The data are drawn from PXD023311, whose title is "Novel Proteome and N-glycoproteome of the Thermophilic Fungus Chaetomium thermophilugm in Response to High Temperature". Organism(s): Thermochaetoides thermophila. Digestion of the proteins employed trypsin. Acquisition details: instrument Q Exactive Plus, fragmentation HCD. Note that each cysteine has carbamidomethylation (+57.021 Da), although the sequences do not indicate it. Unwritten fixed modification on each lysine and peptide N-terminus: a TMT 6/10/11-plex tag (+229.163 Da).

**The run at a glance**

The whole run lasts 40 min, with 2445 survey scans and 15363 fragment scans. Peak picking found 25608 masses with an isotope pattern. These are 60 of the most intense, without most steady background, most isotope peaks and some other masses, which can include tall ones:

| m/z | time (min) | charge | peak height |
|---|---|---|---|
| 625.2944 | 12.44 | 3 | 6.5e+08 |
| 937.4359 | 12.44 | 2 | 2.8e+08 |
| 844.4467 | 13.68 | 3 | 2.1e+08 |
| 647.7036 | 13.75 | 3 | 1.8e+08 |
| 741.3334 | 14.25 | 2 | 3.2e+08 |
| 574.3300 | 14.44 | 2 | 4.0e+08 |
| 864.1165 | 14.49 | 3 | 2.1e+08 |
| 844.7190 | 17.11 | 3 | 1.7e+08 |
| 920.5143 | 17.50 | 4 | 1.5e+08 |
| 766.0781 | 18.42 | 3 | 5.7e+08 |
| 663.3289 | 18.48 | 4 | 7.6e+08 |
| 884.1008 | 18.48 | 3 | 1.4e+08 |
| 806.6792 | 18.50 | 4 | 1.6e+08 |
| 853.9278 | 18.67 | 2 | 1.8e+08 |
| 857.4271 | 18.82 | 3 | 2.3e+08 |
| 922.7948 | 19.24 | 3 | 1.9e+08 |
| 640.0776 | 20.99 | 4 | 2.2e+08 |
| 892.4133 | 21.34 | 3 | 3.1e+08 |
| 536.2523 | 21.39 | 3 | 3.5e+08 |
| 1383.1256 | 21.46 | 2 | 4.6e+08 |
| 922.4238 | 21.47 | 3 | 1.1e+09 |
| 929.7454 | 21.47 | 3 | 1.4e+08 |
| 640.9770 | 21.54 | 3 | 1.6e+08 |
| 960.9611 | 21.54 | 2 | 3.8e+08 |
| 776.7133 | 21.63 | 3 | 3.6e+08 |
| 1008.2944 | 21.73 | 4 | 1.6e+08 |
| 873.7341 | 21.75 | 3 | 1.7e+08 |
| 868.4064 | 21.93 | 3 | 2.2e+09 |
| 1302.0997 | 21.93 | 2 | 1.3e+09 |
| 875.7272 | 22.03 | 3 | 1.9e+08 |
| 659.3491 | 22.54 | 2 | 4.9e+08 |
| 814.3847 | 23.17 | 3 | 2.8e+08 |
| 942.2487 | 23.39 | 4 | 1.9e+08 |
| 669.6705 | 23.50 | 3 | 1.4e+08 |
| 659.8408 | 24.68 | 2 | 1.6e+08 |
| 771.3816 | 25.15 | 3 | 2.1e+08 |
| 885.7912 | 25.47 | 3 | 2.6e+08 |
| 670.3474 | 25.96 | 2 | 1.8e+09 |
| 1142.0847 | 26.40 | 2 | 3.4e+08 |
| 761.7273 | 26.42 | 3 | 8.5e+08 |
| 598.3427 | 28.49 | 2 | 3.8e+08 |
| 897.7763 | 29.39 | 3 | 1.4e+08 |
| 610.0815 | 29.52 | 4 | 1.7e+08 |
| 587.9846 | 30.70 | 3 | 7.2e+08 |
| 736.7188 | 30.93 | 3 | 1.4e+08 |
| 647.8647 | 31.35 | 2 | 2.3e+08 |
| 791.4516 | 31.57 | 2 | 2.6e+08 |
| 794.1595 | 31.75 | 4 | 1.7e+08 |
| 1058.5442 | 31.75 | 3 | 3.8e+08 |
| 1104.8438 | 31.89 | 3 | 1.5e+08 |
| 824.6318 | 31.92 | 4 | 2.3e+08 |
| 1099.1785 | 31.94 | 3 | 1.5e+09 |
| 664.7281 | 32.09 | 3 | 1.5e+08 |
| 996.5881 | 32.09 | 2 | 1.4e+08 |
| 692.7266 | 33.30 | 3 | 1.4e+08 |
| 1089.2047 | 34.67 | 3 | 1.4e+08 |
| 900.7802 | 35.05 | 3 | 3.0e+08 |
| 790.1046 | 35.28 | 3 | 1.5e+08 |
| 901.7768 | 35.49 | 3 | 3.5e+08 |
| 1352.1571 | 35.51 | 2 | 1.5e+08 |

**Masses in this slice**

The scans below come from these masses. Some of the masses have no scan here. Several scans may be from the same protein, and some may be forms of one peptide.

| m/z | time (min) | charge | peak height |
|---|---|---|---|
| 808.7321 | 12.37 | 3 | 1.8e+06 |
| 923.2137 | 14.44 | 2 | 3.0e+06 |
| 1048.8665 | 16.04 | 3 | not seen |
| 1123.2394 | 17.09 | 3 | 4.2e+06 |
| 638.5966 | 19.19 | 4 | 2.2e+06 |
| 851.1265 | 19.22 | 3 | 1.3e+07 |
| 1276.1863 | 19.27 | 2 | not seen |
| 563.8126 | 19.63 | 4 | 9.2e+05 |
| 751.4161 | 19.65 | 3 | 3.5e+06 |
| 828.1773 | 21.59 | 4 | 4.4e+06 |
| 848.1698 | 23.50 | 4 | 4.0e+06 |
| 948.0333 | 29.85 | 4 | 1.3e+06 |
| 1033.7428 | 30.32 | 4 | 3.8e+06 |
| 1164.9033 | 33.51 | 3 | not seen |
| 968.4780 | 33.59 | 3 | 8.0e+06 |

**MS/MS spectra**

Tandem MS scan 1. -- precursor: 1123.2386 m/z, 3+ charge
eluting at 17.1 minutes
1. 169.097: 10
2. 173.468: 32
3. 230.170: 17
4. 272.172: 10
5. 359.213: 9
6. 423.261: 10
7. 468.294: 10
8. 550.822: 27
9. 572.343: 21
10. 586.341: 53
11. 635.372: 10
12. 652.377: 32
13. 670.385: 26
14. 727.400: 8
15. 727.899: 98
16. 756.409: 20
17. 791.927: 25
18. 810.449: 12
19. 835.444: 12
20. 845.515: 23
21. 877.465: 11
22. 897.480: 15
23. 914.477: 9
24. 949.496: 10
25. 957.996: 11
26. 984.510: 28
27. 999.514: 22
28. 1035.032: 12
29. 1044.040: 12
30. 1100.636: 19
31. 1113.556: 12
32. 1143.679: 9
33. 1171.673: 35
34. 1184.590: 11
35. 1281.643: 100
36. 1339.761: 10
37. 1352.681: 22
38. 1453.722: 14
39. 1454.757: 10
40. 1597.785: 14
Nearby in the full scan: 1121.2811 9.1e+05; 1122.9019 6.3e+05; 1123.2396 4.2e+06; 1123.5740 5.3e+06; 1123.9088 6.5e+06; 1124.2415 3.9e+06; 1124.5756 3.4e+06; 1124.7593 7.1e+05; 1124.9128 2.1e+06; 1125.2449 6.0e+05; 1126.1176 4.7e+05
Top hit: no peptide assigned

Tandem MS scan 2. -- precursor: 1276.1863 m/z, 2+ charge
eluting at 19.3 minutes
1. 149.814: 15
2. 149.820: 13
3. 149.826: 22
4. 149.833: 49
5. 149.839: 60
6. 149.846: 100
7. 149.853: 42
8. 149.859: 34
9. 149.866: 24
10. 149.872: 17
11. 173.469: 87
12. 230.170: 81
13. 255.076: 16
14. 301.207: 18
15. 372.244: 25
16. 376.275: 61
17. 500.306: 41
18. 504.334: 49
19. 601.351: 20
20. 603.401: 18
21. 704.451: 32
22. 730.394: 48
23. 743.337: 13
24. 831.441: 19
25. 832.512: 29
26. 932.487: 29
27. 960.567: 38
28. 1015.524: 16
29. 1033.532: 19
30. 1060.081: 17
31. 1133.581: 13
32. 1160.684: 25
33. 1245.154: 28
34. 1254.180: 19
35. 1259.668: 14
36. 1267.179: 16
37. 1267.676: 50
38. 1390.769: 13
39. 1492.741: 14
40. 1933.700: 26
Top hit: AAQTETTTQTETVQQTVQK (confident, 99%)
From: ABC1 atypical kinase-like domain-containing protein (CTHT_0067700, G0SGV4, Chaetomium thermophilum)
Labelled peaks: cleaved tag 230.170; b1 301.207; b2 372.244; y1 376.275; b3 500.306; y2 504.334; b4 601.351; y3 603.401; y4 704.451; b5 730.394; b6 831.441; y5 832.512; b7 932.487; y6 960.567; b8-H2O 1015.524; b8 1033.532; y8 1160.684; precursor-H2O++ 1267.179; precursor-NH3++ 1267.676; y10 1390.769; b12 1492.741

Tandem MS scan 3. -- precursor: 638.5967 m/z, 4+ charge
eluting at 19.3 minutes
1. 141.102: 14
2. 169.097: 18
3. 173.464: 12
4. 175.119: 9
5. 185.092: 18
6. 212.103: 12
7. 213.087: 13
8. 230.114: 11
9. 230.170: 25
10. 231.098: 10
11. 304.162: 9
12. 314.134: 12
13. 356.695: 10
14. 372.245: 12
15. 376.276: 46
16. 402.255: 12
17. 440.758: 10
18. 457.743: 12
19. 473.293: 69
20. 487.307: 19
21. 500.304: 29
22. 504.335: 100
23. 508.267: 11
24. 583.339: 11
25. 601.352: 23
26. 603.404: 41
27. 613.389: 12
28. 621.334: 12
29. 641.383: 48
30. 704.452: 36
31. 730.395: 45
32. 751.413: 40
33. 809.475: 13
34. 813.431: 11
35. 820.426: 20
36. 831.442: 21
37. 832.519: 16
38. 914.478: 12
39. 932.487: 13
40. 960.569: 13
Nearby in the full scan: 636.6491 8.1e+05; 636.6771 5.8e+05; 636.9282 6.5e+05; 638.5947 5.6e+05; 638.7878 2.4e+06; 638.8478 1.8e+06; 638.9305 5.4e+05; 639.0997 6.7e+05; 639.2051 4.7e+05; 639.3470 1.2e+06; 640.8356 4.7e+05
The same neutral mass as scan 2, at another charge and at about the same time. The peaks in common include scan 2's b5, b6, b7, y1, y2, y3, y4 and y6.
Top hit: AAQTETTTQTETVQQTVQK (confident, 99%)
From: ABC1 atypical kinase-like domain-containing protein (CTHT_0067700, G0SGV4, Chaetomium thermophilum)
Labelled peaks: internal-QT-H2O 212.103; internal-TE-H2O 213.087; internal-QT 230.114; cleaved tag 230.170; internal-TE 231.098; b2 372.245; y1 376.276; y2-NH3 487.307; b3 500.304; y2 504.335; b4-H2O 583.339; b4 601.352; y3 603.404; y4 704.452; b5 730.395; y11-NH3++ 751.413; b6-H2O 813.431; b6 831.442; b7-H2O 914.478; b7 932.487; y6 960.569

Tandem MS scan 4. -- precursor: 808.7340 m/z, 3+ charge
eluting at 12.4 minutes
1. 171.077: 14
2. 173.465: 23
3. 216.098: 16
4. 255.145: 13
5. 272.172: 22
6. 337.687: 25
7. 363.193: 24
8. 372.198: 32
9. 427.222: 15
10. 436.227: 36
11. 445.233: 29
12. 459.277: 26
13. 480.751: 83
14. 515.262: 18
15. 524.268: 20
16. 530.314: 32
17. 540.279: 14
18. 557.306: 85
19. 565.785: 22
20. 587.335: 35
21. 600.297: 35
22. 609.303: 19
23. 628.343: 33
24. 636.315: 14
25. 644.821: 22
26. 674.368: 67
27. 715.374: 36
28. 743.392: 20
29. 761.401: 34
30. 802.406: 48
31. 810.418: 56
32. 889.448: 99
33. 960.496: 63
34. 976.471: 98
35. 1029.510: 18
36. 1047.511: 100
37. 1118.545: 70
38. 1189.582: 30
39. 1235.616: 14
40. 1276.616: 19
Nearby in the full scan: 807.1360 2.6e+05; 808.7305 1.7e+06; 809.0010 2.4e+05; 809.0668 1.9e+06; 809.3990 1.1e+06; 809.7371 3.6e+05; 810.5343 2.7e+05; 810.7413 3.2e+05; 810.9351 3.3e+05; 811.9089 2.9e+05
Top hit: SAAAGSSQASTSAAASSSSAPTSPR (confident, 99%)
From: Putative 1,3-beta-glucan protein (CTHT_0061940, G0SE02, Chaetomium thermophilum)
Labelled peaks: internal-SQ 216.098; y2-NH3 255.145; y2 272.172; b3 459.277; b4 530.314; y5-NH3 540.279; y5 557.306; b5 587.335; y6 628.343; b6 674.368; y7 715.374; b7-H2O 743.392; b7 761.401; y8 802.406; b9 960.496; y10 976.471; b10-H2O 1029.510; y12 1118.545; y13 1189.582; b12 1235.616; y14 1276.616

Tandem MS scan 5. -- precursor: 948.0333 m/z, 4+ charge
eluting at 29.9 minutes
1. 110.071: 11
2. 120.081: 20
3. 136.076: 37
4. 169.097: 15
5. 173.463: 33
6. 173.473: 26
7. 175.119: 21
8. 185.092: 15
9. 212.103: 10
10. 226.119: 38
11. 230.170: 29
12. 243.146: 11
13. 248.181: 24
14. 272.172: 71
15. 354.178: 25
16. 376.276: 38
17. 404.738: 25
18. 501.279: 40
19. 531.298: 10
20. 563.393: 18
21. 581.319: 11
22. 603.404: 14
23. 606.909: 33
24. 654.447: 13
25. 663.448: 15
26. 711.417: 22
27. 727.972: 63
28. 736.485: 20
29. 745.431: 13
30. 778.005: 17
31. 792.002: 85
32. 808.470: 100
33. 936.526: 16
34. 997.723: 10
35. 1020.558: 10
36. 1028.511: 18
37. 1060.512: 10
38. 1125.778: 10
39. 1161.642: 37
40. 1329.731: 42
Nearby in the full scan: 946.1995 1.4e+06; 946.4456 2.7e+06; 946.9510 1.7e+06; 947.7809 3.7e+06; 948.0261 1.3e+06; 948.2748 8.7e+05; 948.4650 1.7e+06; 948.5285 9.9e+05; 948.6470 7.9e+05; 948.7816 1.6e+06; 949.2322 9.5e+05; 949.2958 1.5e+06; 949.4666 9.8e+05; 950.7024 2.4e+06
Top hit: KALLLQSIEQPSTTSTQSSPAPQQPPLPSAAR via the M+1 peak (probable, 90%)
From: mRNA 3'-end-processing protein RNA14 (CTHT_0016880, G0S2D8, Chaetomium thermophilum)
Labelled peaks: internal-PA 169.097; y1 175.119; internal-PS 185.092; internal-QP 226.119; cleaved tag 230.170; internal-PQQ 354.178; y8++ 404.738; y5 501.279; b6++ 563.393; y11++ 581.319; b7++ 606.909; b8-H2O++ 654.447; b8++ 663.448; y7 711.417; b9++ 727.972; b10++ 792.002; y8 808.470; y9 936.526; b5 997.723; b6 1125.778; y11 1161.642; y13 1329.731

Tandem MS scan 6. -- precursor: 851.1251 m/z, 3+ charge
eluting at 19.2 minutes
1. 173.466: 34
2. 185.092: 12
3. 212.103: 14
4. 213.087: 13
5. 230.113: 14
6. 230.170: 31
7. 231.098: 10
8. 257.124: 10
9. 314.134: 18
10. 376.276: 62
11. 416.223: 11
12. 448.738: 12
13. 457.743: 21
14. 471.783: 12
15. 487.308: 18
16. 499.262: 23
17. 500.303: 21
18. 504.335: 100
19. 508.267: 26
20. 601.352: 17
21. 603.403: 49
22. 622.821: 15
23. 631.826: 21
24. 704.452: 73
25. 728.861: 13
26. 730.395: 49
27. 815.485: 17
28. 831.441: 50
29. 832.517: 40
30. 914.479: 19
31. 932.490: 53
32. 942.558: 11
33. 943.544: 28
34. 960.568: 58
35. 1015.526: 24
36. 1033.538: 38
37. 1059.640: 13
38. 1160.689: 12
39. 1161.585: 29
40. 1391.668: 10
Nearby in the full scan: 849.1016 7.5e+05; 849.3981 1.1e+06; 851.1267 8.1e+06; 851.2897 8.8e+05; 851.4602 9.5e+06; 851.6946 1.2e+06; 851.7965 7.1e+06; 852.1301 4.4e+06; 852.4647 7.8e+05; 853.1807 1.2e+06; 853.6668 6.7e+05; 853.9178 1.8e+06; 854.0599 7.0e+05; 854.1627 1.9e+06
The same neutral mass as scan 3, in a different charge state and at about the same time. Recurring here: scan 3's b5, b6, b7, y1, y2, y3, y4 and y6.
Top hit: AAQTETTTQTETVQQTVQK (confident, 99%)
From: ABC1 atypical kinase-like domain-containing protein (CTHT_0067700, G0SGV4, Chaetomium thermophilum)
Labelled peaks: internal-QT-H2O 212.103; internal-TE-H2O 213.087; internal-QT 230.113; cleaved tag 230.170; internal-TE 231.098; internal-QQ 257.124; y1 376.276; y6-H2O++ 471.783; y2-NH3 487.308; b3 500.303; y2 504.335; b4 601.352; y3 603.403; y4 704.452; b5 730.395; y5-NH3 815.485; b6 831.441; y5 832.517; b7-H2O 914.479; b7 932.490; y6-H2O 942.558; y6-NH3 943.544; y6 960.568; b8-H2O 1015.526; b8 1033.538; y7 1059.640; y8 1160.689

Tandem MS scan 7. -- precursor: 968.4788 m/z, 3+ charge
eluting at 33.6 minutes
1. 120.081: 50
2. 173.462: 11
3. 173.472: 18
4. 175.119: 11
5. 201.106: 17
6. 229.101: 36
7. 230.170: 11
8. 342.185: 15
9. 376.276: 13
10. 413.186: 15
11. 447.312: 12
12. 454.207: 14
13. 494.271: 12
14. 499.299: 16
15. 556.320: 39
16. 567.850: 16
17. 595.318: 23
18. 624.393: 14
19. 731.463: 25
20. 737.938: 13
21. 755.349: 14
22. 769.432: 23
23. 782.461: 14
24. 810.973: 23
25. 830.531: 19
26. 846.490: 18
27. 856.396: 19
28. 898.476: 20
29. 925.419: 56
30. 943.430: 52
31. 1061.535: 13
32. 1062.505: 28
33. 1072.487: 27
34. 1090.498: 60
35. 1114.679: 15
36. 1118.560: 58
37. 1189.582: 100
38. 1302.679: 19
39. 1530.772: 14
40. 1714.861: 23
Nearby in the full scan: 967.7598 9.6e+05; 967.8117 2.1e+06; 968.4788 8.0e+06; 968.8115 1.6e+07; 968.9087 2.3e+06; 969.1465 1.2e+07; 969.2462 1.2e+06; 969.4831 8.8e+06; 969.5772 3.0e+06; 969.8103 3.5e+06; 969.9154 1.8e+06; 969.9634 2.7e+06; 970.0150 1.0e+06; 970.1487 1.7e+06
Top hit: N(deam)FTCTSFVPSPMIAGYENVGPLNR via the M+2 peak (possible, 50%) / NFTCTSFVPSPMIAGYENVGPLNR via the M+3 peak (possible, 40%)
From: Putative ATP-binding cassette (ABC) transporter protein (CTHT_0046530, G0S9N5, Chaetomium thermophilum)
Labelled peaks, assuming the first: immonium F 120.081; y1 175.119; cleaved tag 230.170; internal-PMI 342.185; internal-PSPM 413.186; y4 499.299; y5 556.320; y7 769.432; y8 898.476; y9 1061.535; y10 1118.560; y12 1302.679; y14 1530.772; y16 1714.861

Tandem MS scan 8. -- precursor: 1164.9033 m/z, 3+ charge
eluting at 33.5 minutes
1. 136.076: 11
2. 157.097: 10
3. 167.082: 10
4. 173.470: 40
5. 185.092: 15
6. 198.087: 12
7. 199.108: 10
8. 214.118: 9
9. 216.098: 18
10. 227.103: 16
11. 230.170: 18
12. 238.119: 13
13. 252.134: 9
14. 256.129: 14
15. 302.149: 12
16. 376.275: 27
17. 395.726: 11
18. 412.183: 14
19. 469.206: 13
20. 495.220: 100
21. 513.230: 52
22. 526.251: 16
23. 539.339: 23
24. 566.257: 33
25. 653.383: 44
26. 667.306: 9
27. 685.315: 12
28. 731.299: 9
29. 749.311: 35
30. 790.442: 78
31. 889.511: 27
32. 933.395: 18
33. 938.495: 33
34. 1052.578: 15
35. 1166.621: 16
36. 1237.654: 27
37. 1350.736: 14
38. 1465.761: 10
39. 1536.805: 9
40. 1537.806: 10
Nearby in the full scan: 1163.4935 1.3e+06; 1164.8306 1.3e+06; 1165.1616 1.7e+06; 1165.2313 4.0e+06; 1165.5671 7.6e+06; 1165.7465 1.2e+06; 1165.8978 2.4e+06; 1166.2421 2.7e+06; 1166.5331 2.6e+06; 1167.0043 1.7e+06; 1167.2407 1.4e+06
Top hit: no peptide assigned

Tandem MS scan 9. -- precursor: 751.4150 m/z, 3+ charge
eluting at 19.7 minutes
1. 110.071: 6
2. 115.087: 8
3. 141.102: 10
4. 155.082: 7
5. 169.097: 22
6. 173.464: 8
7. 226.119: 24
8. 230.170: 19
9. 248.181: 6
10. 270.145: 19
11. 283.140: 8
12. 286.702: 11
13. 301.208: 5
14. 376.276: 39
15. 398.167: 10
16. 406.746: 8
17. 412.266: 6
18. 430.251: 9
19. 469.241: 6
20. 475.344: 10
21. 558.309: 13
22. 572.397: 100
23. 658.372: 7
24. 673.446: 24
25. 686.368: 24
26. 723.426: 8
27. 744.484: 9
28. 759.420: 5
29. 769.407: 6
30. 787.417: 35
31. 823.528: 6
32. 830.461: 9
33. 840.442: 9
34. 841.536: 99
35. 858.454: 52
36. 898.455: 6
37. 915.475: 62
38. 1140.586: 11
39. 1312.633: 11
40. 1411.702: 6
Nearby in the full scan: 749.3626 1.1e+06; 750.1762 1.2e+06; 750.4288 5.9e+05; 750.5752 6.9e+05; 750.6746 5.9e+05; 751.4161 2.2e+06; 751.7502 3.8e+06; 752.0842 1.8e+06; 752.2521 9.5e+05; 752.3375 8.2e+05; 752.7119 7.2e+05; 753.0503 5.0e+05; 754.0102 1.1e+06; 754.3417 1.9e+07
Top hit: AEQQTAGPQN(deam)GVPATPVK (probable, 95%)
From: Protein MLP1 homolog (MLP1, G0SA56, Chaetomium thermophilum)
Labelled peaks: internal-PA-CO 141.102; internal-GP 155.082; internal-PA 169.097; internal-PQ 226.119; cleaved tag 230.170; internal-PAT 270.145; internal-GPQ 283.140; y3++ 286.702; b1 301.208; y1 376.276; internal-GPQN(deam) 398.167; y6-H2O++ 412.266; b2 430.251; y2 475.344; b3 558.309; y3 572.397; a4 658.372; y4 673.446; b4 686.368; y5 744.484; a5 759.420; b5-H2O 769.407; b5 787.417; y6-H2O 823.528; a6 830.461; b6-H2O 840.442; y6 841.536; b6 858.454; b7-NH3 898.455; b7 915.475; b9 1140.586; b11 1312.633; b12 1411.702

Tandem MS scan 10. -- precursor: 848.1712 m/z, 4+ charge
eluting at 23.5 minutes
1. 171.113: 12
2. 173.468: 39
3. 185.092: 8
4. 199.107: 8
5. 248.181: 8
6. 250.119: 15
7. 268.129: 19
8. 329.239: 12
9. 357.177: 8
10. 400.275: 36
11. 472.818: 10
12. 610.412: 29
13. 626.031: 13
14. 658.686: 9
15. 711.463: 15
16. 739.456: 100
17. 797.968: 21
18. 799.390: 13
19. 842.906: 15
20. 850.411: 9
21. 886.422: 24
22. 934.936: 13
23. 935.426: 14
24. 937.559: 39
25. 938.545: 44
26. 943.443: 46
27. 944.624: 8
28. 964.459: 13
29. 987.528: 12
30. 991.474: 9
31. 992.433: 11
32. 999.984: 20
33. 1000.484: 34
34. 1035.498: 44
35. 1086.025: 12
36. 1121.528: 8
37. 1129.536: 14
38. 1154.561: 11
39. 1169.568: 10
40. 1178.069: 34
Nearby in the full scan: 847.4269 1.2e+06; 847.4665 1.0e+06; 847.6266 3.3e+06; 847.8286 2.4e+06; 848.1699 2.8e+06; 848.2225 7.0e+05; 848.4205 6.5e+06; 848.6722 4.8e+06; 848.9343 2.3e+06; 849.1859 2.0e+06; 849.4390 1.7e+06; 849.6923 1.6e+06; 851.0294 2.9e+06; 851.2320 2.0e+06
Top hit: VAPLEPTPSTALNSSSEARPPSQQGTS(ph)TNR (possible, 40%) / VAPLEPTPSTALNSSSEARPPS(ph)QQGTSTNR (unlikely, 15%) / VAPLEPTPSTALNSSSEARPPSQQGTST(ph)NR (unlikely, 15%) / VAPLEPTPSTALNSSSEARPPSQQGT(ph)STNR (unlikely, 10%)
From: Uncharacterized protein (CTHT_0051490, G0SDE4, Chaetomium thermophilum), if the peptide is right
Labelled peaks, assuming the first: internal-PT-CO 171.113; internal-PS 185.092; internal-PT 199.107; b1 329.239; internal-PSTA 357.177; b2 400.275; b4 610.412; a5 711.463; b5 739.456; y15-H3PO4++ 799.390; y16-H3PO4++ 842.906; y17-H3PO4++ 886.422; b7 937.559; y18-H3PO4++ 943.443; y18++ 992.433; y19-H3PO4++ 999.984; y19-H3PO4++ M+1 1000.484; y20-H3PO4++ 1035.498; y21-H3PO4++ 1086.025; y22-H3PO4++ 1129.536; y11-H3PO4 1154.561; y23-H3PO4++ 1178.069

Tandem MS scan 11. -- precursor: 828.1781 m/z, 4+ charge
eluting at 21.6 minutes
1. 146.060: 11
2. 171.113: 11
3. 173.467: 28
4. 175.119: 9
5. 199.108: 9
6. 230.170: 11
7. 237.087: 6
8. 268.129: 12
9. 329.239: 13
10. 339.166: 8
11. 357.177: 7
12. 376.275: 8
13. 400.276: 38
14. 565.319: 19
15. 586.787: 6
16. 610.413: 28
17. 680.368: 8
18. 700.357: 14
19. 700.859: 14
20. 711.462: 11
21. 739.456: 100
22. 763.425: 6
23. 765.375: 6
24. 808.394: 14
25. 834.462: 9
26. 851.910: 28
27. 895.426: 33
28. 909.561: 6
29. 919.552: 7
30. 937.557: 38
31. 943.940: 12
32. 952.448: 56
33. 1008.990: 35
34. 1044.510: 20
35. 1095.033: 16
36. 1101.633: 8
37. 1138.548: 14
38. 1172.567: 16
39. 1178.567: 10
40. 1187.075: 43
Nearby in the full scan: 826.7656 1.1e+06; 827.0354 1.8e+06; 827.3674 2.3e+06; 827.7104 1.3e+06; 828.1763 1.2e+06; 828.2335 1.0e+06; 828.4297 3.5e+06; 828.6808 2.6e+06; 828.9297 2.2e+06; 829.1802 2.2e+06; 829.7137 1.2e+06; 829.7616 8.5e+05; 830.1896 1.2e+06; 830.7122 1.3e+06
Top hit: VAPLEPTPSTALNSSSEARPPSQQGTSTNR (confident, 99%)
From: Uncharacterized protein (CTHT_0051490, G0SDE4, Chaetomium thermophilum)
Labelled peaks: internal-PT-CO 171.113; y1 175.119; internal-PT 199.108; cleaved tag 230.170; b1 329.239; internal-PSTA 357.177; b2 400.276; y11++ 586.787; b4 610.413; y13++ 700.357; y13++ M+1 700.859; a5 711.462; b5 739.456; y15++ 808.394; y16++ 851.910; y17++ 895.426; a7 909.561; b7-H2O 919.552; b7 937.557; y18-NH3++ 943.940; y18++ 952.448; y19++ 1008.990; y20++ 1044.510; y21++ 1095.033; y22++ 1138.548; y11 1172.567; y23-NH3++ 1178.567; y23++ 1187.075

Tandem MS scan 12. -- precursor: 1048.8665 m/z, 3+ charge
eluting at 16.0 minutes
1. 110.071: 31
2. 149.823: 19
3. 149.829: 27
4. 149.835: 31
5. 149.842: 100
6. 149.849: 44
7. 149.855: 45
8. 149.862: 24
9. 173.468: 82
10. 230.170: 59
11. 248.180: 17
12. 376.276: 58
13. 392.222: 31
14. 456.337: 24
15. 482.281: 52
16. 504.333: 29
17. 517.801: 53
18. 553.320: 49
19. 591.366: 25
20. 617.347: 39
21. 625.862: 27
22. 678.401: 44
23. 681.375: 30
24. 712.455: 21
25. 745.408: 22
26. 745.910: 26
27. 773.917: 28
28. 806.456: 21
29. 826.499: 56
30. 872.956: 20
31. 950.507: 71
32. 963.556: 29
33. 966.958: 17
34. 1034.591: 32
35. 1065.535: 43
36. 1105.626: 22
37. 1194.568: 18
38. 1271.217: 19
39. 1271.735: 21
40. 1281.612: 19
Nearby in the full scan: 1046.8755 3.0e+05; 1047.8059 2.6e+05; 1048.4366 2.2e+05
Top hit: ILQQNHAAQQQGQSTSEN(deam)GSQSSGAK via the M+1 peak (probable, 90%)
From: Uncharacterized protein (CTHT_0051490, G0SDE4, Chaetomium thermophilum)
Labelled peaks: immonium H 110.071; cleaved tag 230.170; y1 376.276; b2 456.337; b6++ 482.281; y3 504.333; b7++ 517.801; b8++ 553.320; y4 591.366; b9++ 617.347; y5 678.401; b10++ 681.375; b4 712.455; b11++ 745.408; b11++ M+1 745.910; b12++ 773.917; y6 806.456; b5 826.499; b14-NH3++ 872.956; y8 950.507; b6 963.556; b7 1034.591; y9 1065.535; b8 1105.626; y10 1194.568; y11 1281.612

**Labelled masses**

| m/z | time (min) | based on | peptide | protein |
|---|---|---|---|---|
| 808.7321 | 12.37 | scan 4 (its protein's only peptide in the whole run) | SAAAGSSQASTSAAASSSSAPTSPR | Putative 1,3-beta-glucan protein (G0SE02) (rests on one peptide) |
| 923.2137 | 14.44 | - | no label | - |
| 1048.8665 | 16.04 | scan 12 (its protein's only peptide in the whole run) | ILQQNHAAQQQGQSTSEN(deam)GSQSSGAK via the M+1 peak | Uncharacterized protein (G0SDE4) (rests on one peptide) |
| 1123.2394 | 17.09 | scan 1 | no label | - |
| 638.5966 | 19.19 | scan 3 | AAQTETTTQTETVQQTVQK | ABC1 atypical kinase-like domain-containing protein (G0SGV4) |
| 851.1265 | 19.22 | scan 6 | AAQTETTTQTETVQQTVQK | ABC1 atypical kinase-like domain-containing protein (G0SGV4) |
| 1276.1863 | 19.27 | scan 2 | AAQTETTTQTETVQQTVQK | ABC1 atypical kinase-like domain-containing protein (G0SGV4) |
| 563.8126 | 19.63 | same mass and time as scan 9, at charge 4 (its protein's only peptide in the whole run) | AEQQTAGPQN(deam)GVPATPVK | MLP1 (rests on one peptide) |
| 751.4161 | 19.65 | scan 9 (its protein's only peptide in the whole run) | AEQQTAGPQN(deam)GVPATPVK | MLP1 (rests on one peptide) |
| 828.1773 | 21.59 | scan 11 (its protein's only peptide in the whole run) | VAPLEPTPSTALNSSSEARPPSQQGTSTNR | Uncharacterized protein (G0SDE4) (rests on one peptide) |
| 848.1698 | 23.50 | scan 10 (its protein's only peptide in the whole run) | VAPLEPTPSTALNSSSEARPPSQQGTS(ph)TNR (only a guess) | Uncharacterized protein (G0SDE4), if the peptide is right (rests on one peptide) |
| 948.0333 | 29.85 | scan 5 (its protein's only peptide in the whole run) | KALLLQSIEQPSTTSTQSSPAPQQPPLPSAAR via the M+1 peak | mRNA 3'-end-processing protein RNA14 (G0S2D8) (rests on one peptide) |
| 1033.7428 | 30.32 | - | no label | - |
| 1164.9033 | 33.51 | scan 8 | no label | - |
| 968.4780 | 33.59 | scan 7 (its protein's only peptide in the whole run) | N(deam)FTCTSFVPSPMIAGYENVGPLNR via the M+2 peak (uncertain) | Putative ATP-binding cassette (ABC) transporter protein (G0S9N5) (rests on one peptide) |

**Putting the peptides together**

- Scans 11 and 12: 2 peptides of Uncharacterized protein (CTHT_0051490, G0SDE4, Chaetomium thermophilum). These scans cover residues 2-31 and 93-118 of its 1301 residues. Scan 10 may belong here too.